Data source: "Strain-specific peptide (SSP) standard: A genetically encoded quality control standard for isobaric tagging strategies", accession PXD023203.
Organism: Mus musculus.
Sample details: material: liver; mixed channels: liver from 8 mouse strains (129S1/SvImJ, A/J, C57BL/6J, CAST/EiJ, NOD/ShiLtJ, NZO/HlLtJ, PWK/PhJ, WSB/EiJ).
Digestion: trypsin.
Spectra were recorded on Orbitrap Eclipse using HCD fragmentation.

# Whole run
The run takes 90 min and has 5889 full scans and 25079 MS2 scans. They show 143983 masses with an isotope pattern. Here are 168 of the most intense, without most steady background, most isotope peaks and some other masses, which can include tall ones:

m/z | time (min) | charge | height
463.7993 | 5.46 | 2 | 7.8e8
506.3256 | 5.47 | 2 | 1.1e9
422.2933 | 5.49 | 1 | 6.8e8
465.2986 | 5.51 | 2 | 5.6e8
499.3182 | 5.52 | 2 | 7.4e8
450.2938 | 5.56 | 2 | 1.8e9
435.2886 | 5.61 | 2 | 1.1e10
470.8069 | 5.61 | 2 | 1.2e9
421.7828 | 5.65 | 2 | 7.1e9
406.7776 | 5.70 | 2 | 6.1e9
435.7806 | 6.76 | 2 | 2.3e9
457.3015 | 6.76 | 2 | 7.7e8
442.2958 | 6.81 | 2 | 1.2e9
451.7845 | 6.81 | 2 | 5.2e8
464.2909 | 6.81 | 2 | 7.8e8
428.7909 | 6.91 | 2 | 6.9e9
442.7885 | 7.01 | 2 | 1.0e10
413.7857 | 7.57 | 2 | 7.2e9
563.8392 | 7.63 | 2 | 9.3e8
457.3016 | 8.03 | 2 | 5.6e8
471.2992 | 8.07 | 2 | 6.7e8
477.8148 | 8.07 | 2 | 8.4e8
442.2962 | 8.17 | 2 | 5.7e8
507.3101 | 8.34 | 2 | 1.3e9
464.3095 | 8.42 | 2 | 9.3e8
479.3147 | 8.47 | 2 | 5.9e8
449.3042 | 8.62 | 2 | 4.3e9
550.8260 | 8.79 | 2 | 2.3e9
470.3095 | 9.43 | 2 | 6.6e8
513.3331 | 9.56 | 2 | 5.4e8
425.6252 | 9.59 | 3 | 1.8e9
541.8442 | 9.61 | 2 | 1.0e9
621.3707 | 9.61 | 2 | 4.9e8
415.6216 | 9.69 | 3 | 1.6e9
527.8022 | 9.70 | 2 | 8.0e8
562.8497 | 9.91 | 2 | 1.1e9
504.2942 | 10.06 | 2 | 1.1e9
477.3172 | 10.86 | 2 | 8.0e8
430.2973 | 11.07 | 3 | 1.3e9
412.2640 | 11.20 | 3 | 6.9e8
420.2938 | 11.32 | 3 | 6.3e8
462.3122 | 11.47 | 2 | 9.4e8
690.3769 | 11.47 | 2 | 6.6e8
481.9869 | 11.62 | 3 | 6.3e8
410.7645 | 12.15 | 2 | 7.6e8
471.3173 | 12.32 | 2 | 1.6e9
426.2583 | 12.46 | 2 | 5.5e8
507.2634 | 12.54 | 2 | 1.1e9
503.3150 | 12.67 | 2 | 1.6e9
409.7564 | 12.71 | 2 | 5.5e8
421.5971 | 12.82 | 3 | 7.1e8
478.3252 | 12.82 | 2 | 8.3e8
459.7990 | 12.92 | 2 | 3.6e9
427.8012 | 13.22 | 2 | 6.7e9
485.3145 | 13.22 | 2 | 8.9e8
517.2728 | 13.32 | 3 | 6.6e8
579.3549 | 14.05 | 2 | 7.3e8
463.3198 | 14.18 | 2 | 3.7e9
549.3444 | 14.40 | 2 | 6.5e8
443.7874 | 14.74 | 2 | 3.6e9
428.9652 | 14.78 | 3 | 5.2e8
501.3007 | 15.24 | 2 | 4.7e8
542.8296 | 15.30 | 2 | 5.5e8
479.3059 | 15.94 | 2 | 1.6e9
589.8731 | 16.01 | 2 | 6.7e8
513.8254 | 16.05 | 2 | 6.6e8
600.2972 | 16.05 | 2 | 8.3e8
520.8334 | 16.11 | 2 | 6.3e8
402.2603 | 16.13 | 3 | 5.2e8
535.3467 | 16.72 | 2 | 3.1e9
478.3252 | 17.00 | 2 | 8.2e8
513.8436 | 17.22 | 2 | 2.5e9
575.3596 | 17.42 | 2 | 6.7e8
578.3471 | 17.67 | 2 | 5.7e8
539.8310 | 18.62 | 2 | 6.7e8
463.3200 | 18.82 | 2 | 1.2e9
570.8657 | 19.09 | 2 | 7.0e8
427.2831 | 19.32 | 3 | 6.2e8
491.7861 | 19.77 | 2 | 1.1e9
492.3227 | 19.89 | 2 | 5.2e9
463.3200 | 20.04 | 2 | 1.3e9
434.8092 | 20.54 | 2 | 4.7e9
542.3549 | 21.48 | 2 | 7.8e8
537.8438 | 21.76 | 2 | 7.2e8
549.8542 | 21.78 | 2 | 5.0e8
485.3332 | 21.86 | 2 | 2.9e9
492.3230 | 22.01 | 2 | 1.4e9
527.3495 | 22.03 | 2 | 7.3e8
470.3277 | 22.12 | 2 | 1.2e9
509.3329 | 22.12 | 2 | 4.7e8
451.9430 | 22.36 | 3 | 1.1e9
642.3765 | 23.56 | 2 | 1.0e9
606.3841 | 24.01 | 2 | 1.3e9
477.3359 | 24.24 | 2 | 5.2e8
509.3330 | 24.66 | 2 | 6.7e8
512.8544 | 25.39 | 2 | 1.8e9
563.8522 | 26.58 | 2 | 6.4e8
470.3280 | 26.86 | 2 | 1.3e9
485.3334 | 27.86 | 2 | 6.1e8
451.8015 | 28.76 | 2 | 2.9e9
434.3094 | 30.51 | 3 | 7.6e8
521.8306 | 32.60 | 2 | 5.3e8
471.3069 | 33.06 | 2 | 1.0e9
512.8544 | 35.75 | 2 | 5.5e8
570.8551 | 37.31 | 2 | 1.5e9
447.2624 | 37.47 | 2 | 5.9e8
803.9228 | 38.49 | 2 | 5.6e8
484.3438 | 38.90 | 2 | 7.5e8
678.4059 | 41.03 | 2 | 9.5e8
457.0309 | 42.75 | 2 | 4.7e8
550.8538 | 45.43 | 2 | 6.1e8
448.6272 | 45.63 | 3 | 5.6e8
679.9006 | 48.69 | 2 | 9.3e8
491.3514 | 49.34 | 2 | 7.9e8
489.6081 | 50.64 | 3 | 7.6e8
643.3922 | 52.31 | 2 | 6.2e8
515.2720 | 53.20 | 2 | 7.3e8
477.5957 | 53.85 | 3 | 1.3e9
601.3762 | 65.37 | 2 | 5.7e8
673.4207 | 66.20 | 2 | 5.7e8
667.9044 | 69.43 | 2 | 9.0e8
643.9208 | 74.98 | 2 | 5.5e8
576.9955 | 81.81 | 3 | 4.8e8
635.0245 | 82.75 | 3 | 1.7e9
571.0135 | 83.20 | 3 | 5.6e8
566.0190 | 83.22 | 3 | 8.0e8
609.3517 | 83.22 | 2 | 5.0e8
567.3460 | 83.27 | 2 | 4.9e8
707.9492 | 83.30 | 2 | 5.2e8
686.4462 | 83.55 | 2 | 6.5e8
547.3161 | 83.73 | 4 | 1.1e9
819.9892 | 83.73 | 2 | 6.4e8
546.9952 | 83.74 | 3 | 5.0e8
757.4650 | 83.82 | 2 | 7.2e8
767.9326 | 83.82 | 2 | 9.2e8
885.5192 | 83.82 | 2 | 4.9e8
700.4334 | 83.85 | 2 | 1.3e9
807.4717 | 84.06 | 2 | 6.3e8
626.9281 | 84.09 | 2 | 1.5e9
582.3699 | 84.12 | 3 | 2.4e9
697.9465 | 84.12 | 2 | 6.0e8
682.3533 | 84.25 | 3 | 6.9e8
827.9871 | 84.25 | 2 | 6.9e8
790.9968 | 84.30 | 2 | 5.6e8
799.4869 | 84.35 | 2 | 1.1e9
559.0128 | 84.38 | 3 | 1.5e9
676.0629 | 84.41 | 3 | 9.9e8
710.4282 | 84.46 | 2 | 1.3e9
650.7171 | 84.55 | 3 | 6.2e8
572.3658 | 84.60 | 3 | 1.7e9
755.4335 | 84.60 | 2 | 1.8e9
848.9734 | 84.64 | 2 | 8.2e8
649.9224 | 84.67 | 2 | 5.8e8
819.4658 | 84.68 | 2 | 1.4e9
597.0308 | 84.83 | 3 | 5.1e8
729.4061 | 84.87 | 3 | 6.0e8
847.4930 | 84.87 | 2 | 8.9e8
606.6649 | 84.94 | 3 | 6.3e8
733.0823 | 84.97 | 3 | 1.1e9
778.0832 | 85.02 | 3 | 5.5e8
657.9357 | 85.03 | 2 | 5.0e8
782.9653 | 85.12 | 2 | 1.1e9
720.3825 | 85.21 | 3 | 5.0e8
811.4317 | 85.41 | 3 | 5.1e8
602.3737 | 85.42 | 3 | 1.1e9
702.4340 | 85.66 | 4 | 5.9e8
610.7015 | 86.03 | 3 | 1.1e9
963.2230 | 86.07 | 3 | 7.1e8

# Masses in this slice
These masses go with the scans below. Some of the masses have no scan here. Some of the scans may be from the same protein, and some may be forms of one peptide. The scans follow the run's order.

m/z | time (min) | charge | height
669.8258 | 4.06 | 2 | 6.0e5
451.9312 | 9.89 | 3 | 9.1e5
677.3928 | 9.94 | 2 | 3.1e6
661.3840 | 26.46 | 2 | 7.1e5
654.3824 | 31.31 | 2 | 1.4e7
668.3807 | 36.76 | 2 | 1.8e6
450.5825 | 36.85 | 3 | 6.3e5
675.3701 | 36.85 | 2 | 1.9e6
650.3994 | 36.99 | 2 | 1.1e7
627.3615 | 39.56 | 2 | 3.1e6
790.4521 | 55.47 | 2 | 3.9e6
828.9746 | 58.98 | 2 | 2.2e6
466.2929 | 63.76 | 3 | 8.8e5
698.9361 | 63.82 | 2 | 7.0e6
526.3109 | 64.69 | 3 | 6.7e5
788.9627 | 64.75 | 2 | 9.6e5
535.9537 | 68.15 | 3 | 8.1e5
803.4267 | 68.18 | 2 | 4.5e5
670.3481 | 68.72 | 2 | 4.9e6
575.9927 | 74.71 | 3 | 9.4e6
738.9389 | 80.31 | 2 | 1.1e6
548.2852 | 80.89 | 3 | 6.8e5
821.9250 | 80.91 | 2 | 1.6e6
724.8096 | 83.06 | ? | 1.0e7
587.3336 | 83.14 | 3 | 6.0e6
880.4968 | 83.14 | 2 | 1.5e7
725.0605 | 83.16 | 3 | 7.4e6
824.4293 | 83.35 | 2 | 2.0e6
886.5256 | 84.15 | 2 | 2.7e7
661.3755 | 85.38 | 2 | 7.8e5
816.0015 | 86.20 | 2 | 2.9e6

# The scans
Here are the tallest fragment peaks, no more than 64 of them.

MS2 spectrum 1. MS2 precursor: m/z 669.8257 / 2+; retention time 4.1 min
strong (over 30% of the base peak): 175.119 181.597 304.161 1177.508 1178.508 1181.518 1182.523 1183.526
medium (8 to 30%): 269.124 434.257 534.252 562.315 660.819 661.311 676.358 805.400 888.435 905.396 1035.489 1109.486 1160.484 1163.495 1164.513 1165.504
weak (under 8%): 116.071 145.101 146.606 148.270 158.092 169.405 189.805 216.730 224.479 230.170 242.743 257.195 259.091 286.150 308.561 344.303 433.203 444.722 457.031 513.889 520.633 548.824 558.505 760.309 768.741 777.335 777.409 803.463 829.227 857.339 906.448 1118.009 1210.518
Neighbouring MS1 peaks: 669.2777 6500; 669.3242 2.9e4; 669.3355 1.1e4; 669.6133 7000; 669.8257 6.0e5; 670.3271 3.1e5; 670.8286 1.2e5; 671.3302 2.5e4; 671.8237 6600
First choice: (+304.21)-EQNETEER
How sure: very strong, 99%
Source protein: Zinc finger protein 638 (Znf638, Q61464)
Marked peaks:
- y2, 304.161
- y1, 175.119
- b1, 434.257
- y7, 905.396
- y4, 534.252
- b6, 1035.489
- b4, 805.400
- precursor-NH3++, 661.311
- b2, 562.315
- b3, 676.358
- precursor-H2O++, 660.819
- b5-H2O, 888.435
- a4, 777.409
- b5, 906.448
- y3, 433.203
- y6-NH3, 760.309
- y6, 777.335
- y1-NH3, 158.092
- y2-H2O, 286.150

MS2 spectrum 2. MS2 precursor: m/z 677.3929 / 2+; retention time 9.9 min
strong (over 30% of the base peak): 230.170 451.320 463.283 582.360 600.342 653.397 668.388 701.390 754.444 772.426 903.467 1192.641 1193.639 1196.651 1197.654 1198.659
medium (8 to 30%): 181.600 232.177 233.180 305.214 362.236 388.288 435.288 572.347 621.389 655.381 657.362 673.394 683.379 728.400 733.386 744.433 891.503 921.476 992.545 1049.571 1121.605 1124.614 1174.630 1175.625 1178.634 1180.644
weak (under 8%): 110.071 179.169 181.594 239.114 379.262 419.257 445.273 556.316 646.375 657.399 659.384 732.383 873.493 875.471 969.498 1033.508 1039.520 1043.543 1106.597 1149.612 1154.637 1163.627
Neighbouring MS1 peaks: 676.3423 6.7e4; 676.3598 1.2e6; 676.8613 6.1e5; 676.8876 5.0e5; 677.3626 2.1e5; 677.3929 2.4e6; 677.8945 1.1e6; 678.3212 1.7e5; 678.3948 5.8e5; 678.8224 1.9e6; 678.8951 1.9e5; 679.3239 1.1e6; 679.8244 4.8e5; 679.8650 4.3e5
First choice: (+304.21)-GTHTAMK(+304.21)
How sure: very strong, 99%
Source protein: Electron transfer flavoprotein-ubiquinone oxidoreductase, mitochondrial (Etfdh, Q921G7)
Marked peaks:
- b3, 600.342
- y1, 451.320
- y3, 653.397
- b5, 772.426
- y4, 754.444
- y2, 582.360
- b4, 701.390
- b6, 903.467
- precursor-H2O++, 668.388
- b2, 463.283
- b1, 362.236
- y5, 891.503
- a3, 572.347
- whole tag, 305.214
- a4, 673.394
- a2, 435.288
- y6, 992.545
- b4-H2O, 683.379
- a5, 744.433
- a6, 875.471
- immonium H, 110.071
- y5-H2O, 873.493
- b2-H2O, 445.273

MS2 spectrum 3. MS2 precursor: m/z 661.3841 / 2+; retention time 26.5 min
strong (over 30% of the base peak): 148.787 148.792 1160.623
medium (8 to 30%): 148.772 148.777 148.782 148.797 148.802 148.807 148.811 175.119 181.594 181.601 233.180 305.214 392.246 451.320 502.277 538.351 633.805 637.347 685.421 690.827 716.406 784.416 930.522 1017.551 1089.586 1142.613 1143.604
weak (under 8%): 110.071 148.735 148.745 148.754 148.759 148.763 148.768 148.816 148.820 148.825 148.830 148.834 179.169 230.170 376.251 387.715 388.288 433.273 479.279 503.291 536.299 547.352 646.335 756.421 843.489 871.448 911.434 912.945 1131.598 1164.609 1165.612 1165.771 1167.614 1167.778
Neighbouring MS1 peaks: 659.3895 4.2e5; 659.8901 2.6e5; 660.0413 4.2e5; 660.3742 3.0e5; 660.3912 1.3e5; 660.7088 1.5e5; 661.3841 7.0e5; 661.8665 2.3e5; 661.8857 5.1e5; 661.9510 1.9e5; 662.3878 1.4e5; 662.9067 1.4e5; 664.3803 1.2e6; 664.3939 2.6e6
First choice: (+304.21)-SSGTFSK(+304.21)
How sure: very strong, 99%
Source protein: Pregnancy zone protein (Pzp, Q61838)
Marked peaks:
- y1, 451.320
- whole tag, 305.214
- b1, 392.246
- y6, 930.522
- b4, 637.347
- y2, 538.351
- b5, 784.416
- y3, 685.421
- b6, 871.448
- y5, 843.489
- b2, 479.279
- b3, 536.299
- a5, 756.421

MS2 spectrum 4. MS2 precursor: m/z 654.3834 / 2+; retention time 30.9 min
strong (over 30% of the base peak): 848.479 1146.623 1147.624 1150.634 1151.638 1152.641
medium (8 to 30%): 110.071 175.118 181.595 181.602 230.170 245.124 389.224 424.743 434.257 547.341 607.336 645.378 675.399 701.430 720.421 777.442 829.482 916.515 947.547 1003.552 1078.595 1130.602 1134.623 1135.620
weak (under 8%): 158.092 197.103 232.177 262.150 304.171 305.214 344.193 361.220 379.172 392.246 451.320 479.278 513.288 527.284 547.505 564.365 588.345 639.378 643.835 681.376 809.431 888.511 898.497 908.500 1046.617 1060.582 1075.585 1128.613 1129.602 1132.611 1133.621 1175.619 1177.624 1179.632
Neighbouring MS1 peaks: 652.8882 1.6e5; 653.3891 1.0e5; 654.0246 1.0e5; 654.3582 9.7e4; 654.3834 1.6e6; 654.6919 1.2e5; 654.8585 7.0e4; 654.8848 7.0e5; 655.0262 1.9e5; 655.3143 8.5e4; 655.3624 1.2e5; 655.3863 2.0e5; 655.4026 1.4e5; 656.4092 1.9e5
First choice: (+304.21)-SSQIGAVVSR
How sure: very strong, 99%
Source protein: Pyridoxine-5'-phosphate oxidase (Pnpo, Q91XF0)
Marked peaks:
- b6, 848.479
- y1, 175.118
- y9, 916.515
- b7, 947.547
- b3, 607.336
- precursor-H2O++, 645.378
- b4, 720.421
- b5, 777.442
- y2-NH3, 245.124
- y8, 829.482
- y7, 701.430
- y6, 588.345
- b1, 392.246
- y2, 262.150
- b8, 1046.617
- b2, 479.278
- y1-NH3, 158.092
- whole tag, 305.214
- y3-NH3, 344.193
- y3, 361.220

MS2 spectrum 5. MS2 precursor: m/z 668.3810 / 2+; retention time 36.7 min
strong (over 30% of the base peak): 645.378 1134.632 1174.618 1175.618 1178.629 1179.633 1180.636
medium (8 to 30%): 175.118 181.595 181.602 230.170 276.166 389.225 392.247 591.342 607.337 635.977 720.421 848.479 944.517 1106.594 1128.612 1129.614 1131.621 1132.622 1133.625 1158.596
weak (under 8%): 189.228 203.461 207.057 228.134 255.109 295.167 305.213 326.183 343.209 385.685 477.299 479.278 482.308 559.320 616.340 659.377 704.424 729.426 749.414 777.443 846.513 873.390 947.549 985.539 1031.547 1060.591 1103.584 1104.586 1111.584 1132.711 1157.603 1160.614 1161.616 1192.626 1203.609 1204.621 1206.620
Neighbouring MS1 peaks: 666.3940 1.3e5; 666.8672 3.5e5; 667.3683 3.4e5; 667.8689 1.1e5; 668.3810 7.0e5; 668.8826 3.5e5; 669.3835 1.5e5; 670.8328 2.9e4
Compared with scan 4, this peptide measures about 28.00 Da heavier. The peaks in common include that scan's b1, b2, b3, b4, b5, b6, b7 and y1. Moved by the same mass: that scan's y6 to 616.340, y7 to 729.426, y9 to 944.517.
First choice: (+304.21)-SSQIGAVVS(+27.99)R
How sure: strong, 90%
Source protein: Pyridoxine-5'-phosphate oxidase (Pnpo, Q91XF0)
Marked peaks:
- b6, 848.479
- y1, 175.118
- b3, 607.337
- y9, 944.517
- b1, 392.247
- b4, 720.421
- precursor-H2O++, 659.377
- b7, 947.549
- y6, 616.340
- b5, 777.443
- b2, 479.278
- y7, 729.426
- y5, 559.320
- whole tag, 305.213

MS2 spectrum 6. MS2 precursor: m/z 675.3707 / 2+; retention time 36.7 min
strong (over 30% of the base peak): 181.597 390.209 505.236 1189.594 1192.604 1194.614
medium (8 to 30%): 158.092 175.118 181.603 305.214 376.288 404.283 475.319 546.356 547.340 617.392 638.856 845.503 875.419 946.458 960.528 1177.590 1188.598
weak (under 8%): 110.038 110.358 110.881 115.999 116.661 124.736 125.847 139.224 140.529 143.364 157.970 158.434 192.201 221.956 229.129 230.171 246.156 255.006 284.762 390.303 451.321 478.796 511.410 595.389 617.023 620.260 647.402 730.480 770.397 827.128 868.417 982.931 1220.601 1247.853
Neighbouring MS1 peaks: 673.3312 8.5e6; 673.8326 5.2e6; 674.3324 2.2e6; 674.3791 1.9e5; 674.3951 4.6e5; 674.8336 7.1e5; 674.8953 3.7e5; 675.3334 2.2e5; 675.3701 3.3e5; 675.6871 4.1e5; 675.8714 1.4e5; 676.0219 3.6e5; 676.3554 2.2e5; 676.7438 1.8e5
First choice: (+304.21)-VAAALDDGSAR
How sure: very strong, 99%
Source protein: Thymidine phosphorylase (Tymp, Q99N42)
Marked peaks:
- y4, 390.209
- y5, 505.236
- y10, 946.458
- b7, 960.528
- b1, 404.283
- y1, 175.118
- b3, 546.356
- b4, 617.392
- whole tag, 305.214
- a1, 376.288
- b6, 845.503
- b2, 475.319
- y9, 875.419
- y1-NH3, 158.092
- y2-NH3, 229.129
- y6, 620.260
- b5, 730.480
- y2, 246.156

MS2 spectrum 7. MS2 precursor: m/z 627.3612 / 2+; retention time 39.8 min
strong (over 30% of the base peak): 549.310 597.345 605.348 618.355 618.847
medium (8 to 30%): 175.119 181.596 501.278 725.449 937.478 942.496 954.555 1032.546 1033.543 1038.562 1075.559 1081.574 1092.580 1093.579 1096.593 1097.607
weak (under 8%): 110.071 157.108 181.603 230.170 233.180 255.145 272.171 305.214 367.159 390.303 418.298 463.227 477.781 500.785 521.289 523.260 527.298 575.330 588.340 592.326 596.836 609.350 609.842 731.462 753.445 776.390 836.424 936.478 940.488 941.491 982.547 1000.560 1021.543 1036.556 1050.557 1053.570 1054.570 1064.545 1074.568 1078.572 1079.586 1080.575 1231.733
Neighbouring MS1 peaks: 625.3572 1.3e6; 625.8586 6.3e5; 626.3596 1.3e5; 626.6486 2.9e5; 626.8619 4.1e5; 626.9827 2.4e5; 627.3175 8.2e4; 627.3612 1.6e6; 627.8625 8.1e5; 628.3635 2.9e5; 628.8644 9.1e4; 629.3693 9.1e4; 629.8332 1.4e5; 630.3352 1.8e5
First choice: (+304.21)-LIAEGTAPR and a sodium ion in place of a proton (+21.982 Da), position not fixed by the fragments
How sure: moderate, 70%
Source protein: Cytosolic 10-formyltetrahydrofolate dehydrogenase (Aldh1l1, Q8R0Y6), if the peptide is right
Marked peaks:
- precursor-NH3++, 618.847
- precursor-H2O++, 618.355
- y1, 175.119
- y5, 501.278
- a7, 954.555
- a4, 725.449
- b4, 753.445
- y2, 272.171
- b1, 418.298
- b7, 982.547
- y1-H2O, 157.108
- a1, 390.303
- y2-NH3, 255.145
- whole tag, 305.214
- y8, 836.424

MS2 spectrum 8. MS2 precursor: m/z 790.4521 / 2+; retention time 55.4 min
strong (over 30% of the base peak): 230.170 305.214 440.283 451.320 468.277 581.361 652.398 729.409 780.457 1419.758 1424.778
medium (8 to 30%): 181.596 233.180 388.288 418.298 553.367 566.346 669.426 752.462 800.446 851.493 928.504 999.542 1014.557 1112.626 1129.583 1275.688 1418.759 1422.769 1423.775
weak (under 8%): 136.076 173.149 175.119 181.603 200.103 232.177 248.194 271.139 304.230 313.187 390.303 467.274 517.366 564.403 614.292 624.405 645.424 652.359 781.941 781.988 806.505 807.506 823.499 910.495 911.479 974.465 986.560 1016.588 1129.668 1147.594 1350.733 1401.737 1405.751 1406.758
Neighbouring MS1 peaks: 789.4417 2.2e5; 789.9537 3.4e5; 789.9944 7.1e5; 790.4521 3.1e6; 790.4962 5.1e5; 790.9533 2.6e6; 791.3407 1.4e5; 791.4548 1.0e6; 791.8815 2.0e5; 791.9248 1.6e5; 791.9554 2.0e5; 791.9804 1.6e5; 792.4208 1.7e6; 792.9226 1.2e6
First choice: (+304.21)-YIAQAYDK(+304.21)
How sure: very strong, 99%
Source protein: Heat shock protein 75 kDa, mitochondrial (Trap1, Q9CQN1)
Marked peaks:
- b1, 468.277
- y1, 451.320
- b2, 581.361
- b3, 652.398
- b4, 780.457
- a1, 440.283
- whole tag, 305.214
- y3, 729.409
- y6, 999.542
- b5, 851.493
- y4, 800.446
- b7, 1129.583
- y2, 566.346
- y7, 1112.626
- y5, 928.504
- b6, 1014.557
- a2, 553.367
- a4, 752.462
- y5-NH3, 911.479
- a6, 986.560
- internal IAQ, 313.187
- a5, 823.499
- precursor-NH3++, 781.941
- a3, 624.405
- immonium Y, 136.076
- y5-H2O, 910.495
- internal AQ, 200.103
- internal AQA, 271.139

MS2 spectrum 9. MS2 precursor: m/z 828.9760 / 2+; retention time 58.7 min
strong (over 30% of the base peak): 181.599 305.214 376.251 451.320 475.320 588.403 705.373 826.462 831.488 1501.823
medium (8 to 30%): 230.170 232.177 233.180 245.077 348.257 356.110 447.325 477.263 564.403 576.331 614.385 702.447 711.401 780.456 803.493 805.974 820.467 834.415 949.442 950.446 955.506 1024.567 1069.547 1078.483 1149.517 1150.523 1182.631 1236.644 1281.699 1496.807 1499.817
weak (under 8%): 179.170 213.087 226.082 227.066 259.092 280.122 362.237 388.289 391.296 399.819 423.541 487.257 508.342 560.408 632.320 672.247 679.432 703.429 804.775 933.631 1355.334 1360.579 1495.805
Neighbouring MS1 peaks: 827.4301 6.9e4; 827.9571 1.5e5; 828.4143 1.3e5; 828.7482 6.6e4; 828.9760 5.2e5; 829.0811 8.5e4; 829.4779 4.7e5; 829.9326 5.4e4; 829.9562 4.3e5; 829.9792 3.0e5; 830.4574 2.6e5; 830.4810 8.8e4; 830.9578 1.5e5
First choice: (+304.21)-AVINEPS(+27.99)YK(+304.21)
How sure: strong, 90%
Source protein: UDP-glucuronosyltransferase 2A3 (Ugt2a3, Q8BWQ1)
Marked peaks:
- b1, 376.251
- y4, 826.462
- b2, 475.320
- y1, 451.320
- b5, 831.488
- b3, 588.403
- whole tag, 305.214
- b4, 702.447
- y6, 1069.547
- a1, 348.257
- y7, 1182.631
- a2, 447.325
- y5, 955.506
- y8, 1281.699
- y2, 614.385
- precursor-NH3++, 820.467
- y3-H2O, 711.401
- a5, 803.493
- a3, 560.408
- internal PS(+27.99), 213.087

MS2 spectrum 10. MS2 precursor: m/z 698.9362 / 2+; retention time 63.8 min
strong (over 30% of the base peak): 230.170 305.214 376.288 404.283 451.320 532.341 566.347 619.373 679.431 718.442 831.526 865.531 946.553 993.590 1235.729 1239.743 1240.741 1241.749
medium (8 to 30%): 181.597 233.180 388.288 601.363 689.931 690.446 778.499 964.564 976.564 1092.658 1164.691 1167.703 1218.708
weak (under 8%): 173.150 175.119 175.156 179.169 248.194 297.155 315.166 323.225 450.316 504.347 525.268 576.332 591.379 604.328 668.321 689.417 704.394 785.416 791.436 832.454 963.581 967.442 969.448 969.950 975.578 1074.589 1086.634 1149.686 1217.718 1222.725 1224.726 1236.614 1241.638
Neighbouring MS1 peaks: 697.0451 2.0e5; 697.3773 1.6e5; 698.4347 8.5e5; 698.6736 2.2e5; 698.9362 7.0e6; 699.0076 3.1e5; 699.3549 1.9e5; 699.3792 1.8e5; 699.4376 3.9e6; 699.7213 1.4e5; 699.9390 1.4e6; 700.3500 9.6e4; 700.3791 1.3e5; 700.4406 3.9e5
First choice: (+304.21)-VQSVIDK(+304.21)
How sure: very strong, 99%
Source protein: Apolipoprotein A-I (Apoa1, Q00623)
Marked peaks:
- y1, 451.320
- b1, 404.283
- b4, 718.442
- b6, 946.553
- y2, 566.347
- y3, 679.431
- b3, 619.373
- b2, 532.341
- a1, 376.288
- whole tag, 305.214
- b5, 831.526
- y6, 993.590
- y5, 865.531
- y4, 778.499
- y6-NH3, 976.564
- a4, 690.446
- b3-H2O, 601.363
- precursor-H2O++, 689.931
- y6-H2O, 975.578
- a3, 591.379
- a2, 504.347
- internal QSV, 315.166
- internal QSV-H2O, 297.155

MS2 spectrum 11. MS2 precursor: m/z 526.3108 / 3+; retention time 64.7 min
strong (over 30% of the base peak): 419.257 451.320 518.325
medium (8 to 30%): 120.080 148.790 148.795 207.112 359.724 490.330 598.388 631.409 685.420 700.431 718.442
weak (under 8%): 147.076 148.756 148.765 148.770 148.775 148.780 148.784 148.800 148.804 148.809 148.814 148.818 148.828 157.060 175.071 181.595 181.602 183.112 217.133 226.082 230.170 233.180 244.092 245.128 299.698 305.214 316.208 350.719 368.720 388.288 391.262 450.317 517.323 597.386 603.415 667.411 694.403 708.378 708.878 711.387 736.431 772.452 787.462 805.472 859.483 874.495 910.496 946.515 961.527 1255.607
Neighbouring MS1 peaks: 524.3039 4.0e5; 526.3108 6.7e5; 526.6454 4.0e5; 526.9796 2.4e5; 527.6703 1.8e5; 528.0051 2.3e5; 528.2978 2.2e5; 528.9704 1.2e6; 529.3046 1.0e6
First choice: (+304.21)-NVISSSSFK(+304.21)
How sure: very strong, 99%
Source protein: COP9 signalosome complex subunit 1 (Gps1, Q99LD4)
Marked peaks:
- b2, 518.325
- y1, 451.320
- b1, 419.257
- y2, 598.388
- b3, 631.409
- immonium F, 120.080
- a2, 490.330
- y3, 685.420
- b4-H2O, 700.431
- b4, 718.442
- y6, 946.515
- whole tag, 305.214
- y2++, 299.698
- b5-H2O, 787.462
- b6-H2O, 874.495
- internal SS-H2O, 157.060
- y4, 772.452
- b7-H2O, 961.527
- internal SS-CO, 147.076
- y5, 859.483
- b5, 805.472
- a3, 603.415
- internal SS, 175.071
- a1, 391.262
- y3-H2O, 667.411

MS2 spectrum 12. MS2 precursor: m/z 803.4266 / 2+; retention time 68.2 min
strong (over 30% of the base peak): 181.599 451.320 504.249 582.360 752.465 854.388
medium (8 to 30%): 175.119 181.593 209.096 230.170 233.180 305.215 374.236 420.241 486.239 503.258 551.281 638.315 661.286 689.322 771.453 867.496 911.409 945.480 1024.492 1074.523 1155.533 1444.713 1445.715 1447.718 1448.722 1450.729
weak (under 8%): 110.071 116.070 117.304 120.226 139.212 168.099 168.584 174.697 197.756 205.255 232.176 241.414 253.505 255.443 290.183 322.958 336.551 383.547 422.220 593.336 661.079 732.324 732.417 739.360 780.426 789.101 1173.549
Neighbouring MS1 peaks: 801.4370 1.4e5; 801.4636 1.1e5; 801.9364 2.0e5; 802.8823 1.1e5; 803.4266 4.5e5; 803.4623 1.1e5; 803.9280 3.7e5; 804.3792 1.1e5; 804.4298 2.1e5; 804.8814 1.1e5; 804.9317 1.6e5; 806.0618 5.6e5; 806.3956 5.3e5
First choice: (+304.21)-S(+27.99)MSTDGLMK(+304.21)
How sure: strong, 90%
Source protein: Citrate synthase, mitochondrial (Cs, Q9CZU6)
Marked peaks:
- y1, 451.320
- y4, 752.465
- b5, 854.388
- y2, 582.360
- b7, 1024.492
- whole tag, 305.215
- b6, 911.409
- b8, 1155.533
- b1, 420.241
- y5, 867.496
- b3, 638.315
- b2, 551.281
- b4, 739.360

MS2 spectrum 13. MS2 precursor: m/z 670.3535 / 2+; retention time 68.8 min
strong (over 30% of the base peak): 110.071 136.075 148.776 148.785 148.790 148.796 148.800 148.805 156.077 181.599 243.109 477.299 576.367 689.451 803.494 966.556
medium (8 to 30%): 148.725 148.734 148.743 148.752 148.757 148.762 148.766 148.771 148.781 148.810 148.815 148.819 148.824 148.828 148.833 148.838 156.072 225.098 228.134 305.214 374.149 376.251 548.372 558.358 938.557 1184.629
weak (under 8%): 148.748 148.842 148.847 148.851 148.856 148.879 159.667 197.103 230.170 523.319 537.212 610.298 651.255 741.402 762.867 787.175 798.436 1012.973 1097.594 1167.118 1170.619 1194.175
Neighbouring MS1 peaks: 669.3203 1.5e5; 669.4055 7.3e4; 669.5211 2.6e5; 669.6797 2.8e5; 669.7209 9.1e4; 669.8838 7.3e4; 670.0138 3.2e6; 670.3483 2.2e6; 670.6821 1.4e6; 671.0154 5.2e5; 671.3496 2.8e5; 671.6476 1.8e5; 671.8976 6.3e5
First choice: (+304.21)-ATVLNYMSH
How sure: very strong, 99%
Source protein: Pregnancy zone protein (Pzp, Q61838)
Marked peaks:
- b5, 803.494
- y1, 156.077
- b3, 576.367
- y2, 243.109
- b4, 689.451
- immonium H, 110.071
- immonium Y, 136.075
- b2, 477.299
- b6, 966.556
- y2-H2O, 225.098
- b1, 376.251
- internal LN, 228.134
- a3, 548.372
- a6, 938.557
- y3, 374.149
- b8, 1184.629
- whole tag, 305.214
- b3-H2O, 558.358
- b7, 1097.594
- y5, 651.255
- y4, 537.212

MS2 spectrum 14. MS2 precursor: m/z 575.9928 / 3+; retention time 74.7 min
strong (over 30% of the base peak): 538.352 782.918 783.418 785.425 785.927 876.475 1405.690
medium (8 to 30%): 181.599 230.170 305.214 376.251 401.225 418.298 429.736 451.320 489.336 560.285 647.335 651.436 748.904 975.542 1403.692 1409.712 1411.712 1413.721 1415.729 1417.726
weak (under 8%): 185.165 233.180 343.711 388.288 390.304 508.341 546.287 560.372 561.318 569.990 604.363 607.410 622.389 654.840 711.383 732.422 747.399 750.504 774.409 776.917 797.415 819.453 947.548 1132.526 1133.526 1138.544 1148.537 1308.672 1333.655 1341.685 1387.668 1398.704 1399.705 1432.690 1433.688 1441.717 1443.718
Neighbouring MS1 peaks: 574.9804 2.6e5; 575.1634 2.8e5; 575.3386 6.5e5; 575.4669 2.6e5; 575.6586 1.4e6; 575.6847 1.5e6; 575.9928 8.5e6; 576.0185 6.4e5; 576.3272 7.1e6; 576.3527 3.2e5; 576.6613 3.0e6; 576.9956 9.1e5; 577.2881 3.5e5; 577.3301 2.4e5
First choice: (+304.21)-IGFTGSTEVGK(+304.21) plus a sodium ion in place of a proton (+21.982 Da), site not determined
How sure: weak, 40%
Source protein: Cytosolic 10-formyltetrahydrofolate dehydrogenase (Aldh1l1, Q8R0Y6), if the peptide is right
Marked peaks:
- y1, 451.320
- b1, 418.298
- whole tag, 305.214
- y2, 508.341
- y10++, 654.840
- y3, 607.410
- y10, 1308.672
- a1, 390.304
- b3, 622.389
- precursor-H2O+++, 569.990

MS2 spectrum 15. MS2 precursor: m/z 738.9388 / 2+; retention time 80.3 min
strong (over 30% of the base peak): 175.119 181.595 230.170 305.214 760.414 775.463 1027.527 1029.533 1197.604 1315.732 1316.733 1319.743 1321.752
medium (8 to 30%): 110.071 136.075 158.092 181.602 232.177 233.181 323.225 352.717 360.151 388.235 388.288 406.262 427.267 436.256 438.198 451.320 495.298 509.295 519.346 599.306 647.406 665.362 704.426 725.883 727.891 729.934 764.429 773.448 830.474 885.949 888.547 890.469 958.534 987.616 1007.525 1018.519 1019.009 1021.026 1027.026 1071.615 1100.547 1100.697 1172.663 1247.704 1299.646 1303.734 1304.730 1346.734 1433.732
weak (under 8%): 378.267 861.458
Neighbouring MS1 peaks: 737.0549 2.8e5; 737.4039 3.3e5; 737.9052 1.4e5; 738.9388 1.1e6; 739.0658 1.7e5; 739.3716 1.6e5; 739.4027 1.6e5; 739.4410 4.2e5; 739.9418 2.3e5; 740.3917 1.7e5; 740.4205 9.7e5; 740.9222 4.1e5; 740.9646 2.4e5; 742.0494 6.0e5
First choice: (+304.21)-TLQGALVLSDR
How sure: very strong, 99%
Source protein: Thymidine phosphorylase (Tymp, Q99N42)
Marked peaks:
- y1, 175.119
- b5, 775.463
- whole tag, 305.214
- b1, 406.262
- b6, 888.547
- y10, 1071.615
- precursor-H2O++, 729.934
- b7, 987.616
- y8, 830.474
- y1-NH3, 158.092
- b4, 704.426
- y9, 958.534
- b2, 519.346
- b3, 647.406
- y7, 773.448
- y3-NH3, 360.151
- b8, 1100.697
- a1, 378.267

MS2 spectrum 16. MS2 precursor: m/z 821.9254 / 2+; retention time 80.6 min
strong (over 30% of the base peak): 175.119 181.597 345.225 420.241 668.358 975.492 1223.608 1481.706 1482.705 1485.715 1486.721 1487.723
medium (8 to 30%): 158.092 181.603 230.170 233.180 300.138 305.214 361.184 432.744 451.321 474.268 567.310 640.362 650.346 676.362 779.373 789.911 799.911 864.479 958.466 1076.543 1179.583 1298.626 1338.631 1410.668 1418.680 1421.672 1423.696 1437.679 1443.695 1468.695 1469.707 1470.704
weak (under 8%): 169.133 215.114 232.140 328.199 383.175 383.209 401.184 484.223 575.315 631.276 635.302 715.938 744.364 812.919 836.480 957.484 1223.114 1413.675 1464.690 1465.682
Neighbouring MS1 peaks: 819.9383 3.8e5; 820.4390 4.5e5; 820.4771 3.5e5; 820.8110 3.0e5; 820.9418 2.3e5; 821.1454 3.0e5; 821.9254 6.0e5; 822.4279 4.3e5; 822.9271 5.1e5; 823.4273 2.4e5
First choice: (+304.21)-DFTPVCTTELGR
How sure: very strong, 99%
Source protein: Peroxiredoxin-6 (Prdx6, O08709)
Marked peaks:
- y11, 1223.608
- y9, 975.492
- b1, 420.241
- b3, 668.358
- y1, 175.119
- y3, 345.225
- b2, 567.310
- internal PVC, 300.138
- y10, 1076.543
- whole tag, 305.214
- b5, 864.479
- y1-NH3, 158.092
- b9, 1298.626
- y9-NH3, 958.466
- a3, 640.362
- b3-H2O, 650.346
- y4, 474.268
- y7, 779.373
- y6, 676.362
- y2, 232.140
- internal TPVC, 401.184
- y2-NH3, 215.114
- y3-NH3, 328.199
- a5, 836.480
- precursor-H2O++, 812.919
- internal PVCTTE, 631.276
- y9-H2O, 957.484
- y5, 575.315

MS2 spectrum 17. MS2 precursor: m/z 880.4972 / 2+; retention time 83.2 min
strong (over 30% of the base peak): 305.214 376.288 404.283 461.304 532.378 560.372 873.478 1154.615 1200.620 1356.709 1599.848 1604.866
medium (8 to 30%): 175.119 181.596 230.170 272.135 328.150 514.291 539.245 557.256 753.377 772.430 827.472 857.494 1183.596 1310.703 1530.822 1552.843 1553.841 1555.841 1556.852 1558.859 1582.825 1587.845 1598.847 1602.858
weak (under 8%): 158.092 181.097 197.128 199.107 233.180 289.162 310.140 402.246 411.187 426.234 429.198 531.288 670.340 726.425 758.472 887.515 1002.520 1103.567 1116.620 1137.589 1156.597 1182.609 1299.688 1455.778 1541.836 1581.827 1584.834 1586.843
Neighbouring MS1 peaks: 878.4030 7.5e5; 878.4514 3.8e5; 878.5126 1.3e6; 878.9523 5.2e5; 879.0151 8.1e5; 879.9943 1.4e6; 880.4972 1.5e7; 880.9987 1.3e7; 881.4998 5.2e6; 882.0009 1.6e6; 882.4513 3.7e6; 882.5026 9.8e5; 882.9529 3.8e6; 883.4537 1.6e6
First choice: (+304.21)-VGVPTETGALT(+27.99)LNR
How sure: strong, 90%
Source protein: 3-ketoacyl-CoA thiolase, mitochondrial (Acaa2, Q8BWT1)
Marked peaks:
- y11, 1200.620
- b2, 461.304
- b3, 560.372
- b1, 404.283
- a3, 532.378
- a1, 376.288
- y13, 1356.709
- whole tag, 305.214
- y8, 873.478
- y1, 175.119
- y2-NH3, 272.135
- internal PTETGA, 557.256
- internal PTE, 328.150
- y7, 772.430
- y11-NH3, 1183.596
- y12, 1299.688
- internal VP, 197.128
- y3, 402.246
- y9, 1002.520
- b6, 887.515
- y10, 1103.567
- internal PTE-H2O, 310.140
- y13-NH3++, 670.340
- internal PT, 199.107
- b9, 1116.620
- y11-H2O, 1182.609
- internal PT-H2O, 181.097
- b5, 758.472
- y1-NH3, 158.092
- internal PTET, 429.198
- y2, 289.162
- y4, 531.288

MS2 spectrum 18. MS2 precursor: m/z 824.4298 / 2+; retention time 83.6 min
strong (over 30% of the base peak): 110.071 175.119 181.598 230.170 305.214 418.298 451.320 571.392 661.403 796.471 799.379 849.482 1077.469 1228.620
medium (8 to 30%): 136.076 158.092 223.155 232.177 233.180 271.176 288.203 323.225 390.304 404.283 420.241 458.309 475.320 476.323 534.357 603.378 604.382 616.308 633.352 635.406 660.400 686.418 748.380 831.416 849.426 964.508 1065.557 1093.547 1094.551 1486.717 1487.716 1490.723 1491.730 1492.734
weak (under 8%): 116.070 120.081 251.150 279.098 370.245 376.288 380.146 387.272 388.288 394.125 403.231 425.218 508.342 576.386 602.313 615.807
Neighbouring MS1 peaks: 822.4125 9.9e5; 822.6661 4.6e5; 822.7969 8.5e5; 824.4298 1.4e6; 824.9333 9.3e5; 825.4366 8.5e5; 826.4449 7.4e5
First choice: (+304.21)-DTYDYDIAVLR
How sure: very strong, 99%
Source protein: Coagulation factor X (F10, O88947)
Marked peaks:
- y5, 571.392
- y1, 175.119
- y7, 849.482
- whole tag, 305.214
- b6, 1077.469
- y10, 1228.620
- b4, 799.379
- b1, 420.241
- immonium Y, 136.076
- y2-NH3, 271.176
- y4, 458.309
- y1-NH3, 158.092
- y2, 288.203
- y6, 686.418
- y8, 964.508
- internal DYD, 394.125
- y3-NH3, 370.245
- internal TYD, 380.146
- y3, 387.272

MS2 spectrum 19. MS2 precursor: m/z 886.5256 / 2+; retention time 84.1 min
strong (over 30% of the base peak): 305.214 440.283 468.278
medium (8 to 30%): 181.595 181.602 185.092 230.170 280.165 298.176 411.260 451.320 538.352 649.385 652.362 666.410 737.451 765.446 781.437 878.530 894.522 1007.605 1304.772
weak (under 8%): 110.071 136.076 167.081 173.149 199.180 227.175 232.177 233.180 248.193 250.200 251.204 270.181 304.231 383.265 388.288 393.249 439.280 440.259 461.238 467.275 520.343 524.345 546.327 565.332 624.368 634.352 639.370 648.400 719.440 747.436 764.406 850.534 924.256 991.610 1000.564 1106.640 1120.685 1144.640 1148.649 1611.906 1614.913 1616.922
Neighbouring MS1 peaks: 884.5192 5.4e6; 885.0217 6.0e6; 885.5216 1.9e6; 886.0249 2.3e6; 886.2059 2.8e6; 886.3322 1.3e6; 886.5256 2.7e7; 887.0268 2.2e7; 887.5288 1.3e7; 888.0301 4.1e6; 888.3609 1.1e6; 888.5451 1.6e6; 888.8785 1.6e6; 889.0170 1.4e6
First choice: (+304.21)-YPSIIIDQSK(+304.21)
How sure: very strong, 99%
Source protein: UDP-glucuronosyltransferase 2A3 (Ugt2a3, Q8BWQ1)
Marked peaks:
- b1, 468.278
- a1, 440.283
- whole tag, 305.214
- y3, 666.410
- y4, 781.437
- internal PSI, 298.176
- y2, 538.352
- b4, 765.446
- b3, 652.362
- y9, 1304.772
- y1, 451.320
- y5, 894.522
- internal PSII, 411.260
- internal PSI-H2O, 280.165
- b5, 878.530
- a4, 737.451
- internal PS, 185.092
- y3-NH3, 649.385
- y6, 1007.605
- b7, 1106.640
- b4-H2O, 747.436
- internal PS-H2O, 167.081
- internal PSIII, 524.345
- b3-H2O, 634.352
- internal PSIIID, 639.370
- y3-H2O, 648.400
- y7, 1120.685
- a5, 850.534
- immonium Y, 136.076
- a3, 624.368
- internal II-CO, 199.180
- b6, 991.610
- b2, 565.332
- y4-NH3, 764.406
- internal II, 227.175
- y2-H2O, 520.343

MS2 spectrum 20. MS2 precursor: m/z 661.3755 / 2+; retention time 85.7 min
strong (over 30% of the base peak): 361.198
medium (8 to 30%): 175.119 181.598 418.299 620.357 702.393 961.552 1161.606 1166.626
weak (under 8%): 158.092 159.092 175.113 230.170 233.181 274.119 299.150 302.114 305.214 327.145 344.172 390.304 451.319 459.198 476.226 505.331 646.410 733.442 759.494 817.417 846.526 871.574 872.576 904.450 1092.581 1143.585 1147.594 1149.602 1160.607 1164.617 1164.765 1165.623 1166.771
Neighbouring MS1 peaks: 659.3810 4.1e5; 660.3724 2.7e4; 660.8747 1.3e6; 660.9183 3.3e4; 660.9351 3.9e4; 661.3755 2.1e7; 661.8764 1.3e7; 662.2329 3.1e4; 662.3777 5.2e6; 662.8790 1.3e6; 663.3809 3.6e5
First choice: (+304.21)-LSDLLDWR
How sure: very strong, 99%
Source protein: Glycogen [starch] synthase, liver (Gys2, Q8VCB3)
Marked peaks:
- y2, 361.198
- b6, 961.552
- y5, 702.393
- b3, 620.357
- y1, 175.119
- b1, 418.299
- y2-NH3, 344.172
- b4, 733.442
- immonium W, 159.092
- whole tag, 305.214
- b5, 846.526
- a1, 390.304
- y7, 904.450
- y1-NH3, 158.092
- internal DW-CO, 274.119
- y3, 476.226
- b2, 505.331
- y3-NH3, 459.198
- internal DW, 302.114
- y6, 817.417

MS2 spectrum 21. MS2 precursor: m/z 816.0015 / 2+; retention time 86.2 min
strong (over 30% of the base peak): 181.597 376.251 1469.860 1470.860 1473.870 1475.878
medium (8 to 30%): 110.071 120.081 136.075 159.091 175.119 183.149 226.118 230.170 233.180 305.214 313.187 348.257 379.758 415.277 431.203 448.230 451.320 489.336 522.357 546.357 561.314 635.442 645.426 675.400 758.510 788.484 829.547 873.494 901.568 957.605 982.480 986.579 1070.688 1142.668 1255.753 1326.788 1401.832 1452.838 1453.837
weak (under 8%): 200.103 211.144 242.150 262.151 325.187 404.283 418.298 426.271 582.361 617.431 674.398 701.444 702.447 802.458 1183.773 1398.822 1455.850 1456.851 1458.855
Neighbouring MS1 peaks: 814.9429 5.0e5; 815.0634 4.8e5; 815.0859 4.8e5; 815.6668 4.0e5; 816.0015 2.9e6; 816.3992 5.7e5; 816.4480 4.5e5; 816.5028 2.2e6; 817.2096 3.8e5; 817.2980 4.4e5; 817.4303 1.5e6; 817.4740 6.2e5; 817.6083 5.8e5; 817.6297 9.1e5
First choice: (+304.21)-ALGVLAQLIWSR
How sure: very strong, 99%
Source protein: Citrate synthase, mitochondrial (Cs, Q9CZU6)
Marked peaks:
- b1, 376.251
- y10, 1142.668
- b4, 645.426
- y11, 1255.753
- b3, 546.357
- y1, 175.119
- whole tag, 305.214
- b5, 758.510
- b2, 489.336
- b6, 829.547
- y8, 986.579
- b7, 957.605
- a1, 348.257
- y7, 873.494
- y3, 448.230
- internal LAQ, 313.187
- immonium W, 159.091
- b8, 1070.688
- y3-NH3, 431.203
- y4, 561.314
- b9, 1183.773
- y6, 802.458
- y5, 674.398
- a4, 617.431
- internal LAQL, 426.271
- y2, 262.151

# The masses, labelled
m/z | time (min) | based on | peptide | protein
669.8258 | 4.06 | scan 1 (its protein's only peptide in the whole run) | (+304.21)-EQNETEER | Znf638 (rests on one peptide)
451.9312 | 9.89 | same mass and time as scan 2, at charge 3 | (+304.21)-GTHTAMK(+304.21) | Etfdh
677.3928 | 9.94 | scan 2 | (+304.21)-GTHTAMK(+304.21) | Etfdh
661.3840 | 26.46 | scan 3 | (+304.21)-SSGTFSK(+304.21) | Pzp
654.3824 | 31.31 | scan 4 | (+304.21)-SSQIGAVVSR | Pnpo
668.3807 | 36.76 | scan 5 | (+304.21)-SSQIGAVVS(+27.99)R | Pnpo
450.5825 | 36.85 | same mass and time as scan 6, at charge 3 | (+304.21)-VAAALDDGSAR | Tymp
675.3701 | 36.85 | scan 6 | (+304.21)-VAAALDDGSAR | Tymp
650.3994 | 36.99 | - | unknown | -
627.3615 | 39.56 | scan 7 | (+304.21)-LIAEGTAPR + a sodium ion in place of a proton (+21.982 Da) (site open) (uncertain) | Aldh1l1, if the peptide is right
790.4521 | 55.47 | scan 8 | (+304.21)-YIAQAYDK(+304.21) | Trap1
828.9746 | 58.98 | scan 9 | (+304.21)-AVINEPS(+27.99)YK(+304.21) | Ugt2a3
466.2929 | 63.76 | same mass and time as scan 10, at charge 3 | (+304.21)-VQSVIDK(+304.21) | Apoa1
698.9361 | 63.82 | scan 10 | (+304.21)-VQSVIDK(+304.21) | Apoa1
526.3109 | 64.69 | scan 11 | (+304.21)-NVISSSSFK(+304.21) | Gps1
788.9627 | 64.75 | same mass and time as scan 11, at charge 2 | (+304.21)-NVISSSSFK(+304.21) | Gps1
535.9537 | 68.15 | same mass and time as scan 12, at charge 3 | (+304.21)-S(+27.99)MSTDGLMK(+304.21) | Cs
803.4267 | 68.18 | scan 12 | (+304.21)-S(+27.99)MSTDGLMK(+304.21) | Cs
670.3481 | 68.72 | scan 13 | (+304.21)-ATVLNYMSH | Pzp
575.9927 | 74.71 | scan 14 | (+304.21)-IGFTGSTEVGK(+304.21) with a sodium ion in place of a proton (+21.982 Da); the site is not settled (only a guess) | Aldh1l1, if the peptide is right
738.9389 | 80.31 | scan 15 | (+304.21)-TLQGALVLSDR | Tymp
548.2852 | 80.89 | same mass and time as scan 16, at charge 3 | (+304.21)-DFTPVCTTELGR | Prdx6
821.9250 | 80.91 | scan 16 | (+304.21)-DFTPVCTTELGR | Prdx6
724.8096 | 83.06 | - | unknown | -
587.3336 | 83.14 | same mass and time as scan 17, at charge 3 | (+304.21)-VGVPTETGALT(+27.99)LNR | Acaa2
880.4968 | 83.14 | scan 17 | (+304.21)-VGVPTETGALT(+27.99)LNR | Acaa2
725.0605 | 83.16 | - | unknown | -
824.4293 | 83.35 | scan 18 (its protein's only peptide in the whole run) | (+304.21)-DTYDYDIAVLR | F10 (rests on one peptide)
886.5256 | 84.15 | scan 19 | (+304.21)-YPSIIIDQSK(+304.21) | Ugt2a3
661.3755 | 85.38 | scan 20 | (+304.21)-LSDLLDWR | Gys2
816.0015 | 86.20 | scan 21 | (+304.21)-ALGVLAQLIWSR | Cs

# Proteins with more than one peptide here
- Scans 3 and 13: 2 peptides of Pregnancy zone protein (Pzp, Q61838). These scans cover residues 824-832 and 1300-1306 of its 1495 residues.
- Scans 6 and 15: 2 peptides of Thymidine phosphorylase (Tymp, Q99N42). These scans cover residues 316-326 and 440-450 of its 471 residues.
- Scans 9 and 19: 2 peptides of UDP-glucuronosyltransferase 2A3 (Ugt2a3, Q8BWQ1). These scans cover residues 58-67 and 431-439 of its 534 residues.
- Scans 12 and 21: 2 peptides of Citrate synthase, mitochondrial (Cs, Q9CZU6). These scans cover residues 429-440 and 451-459 of its 464 residues.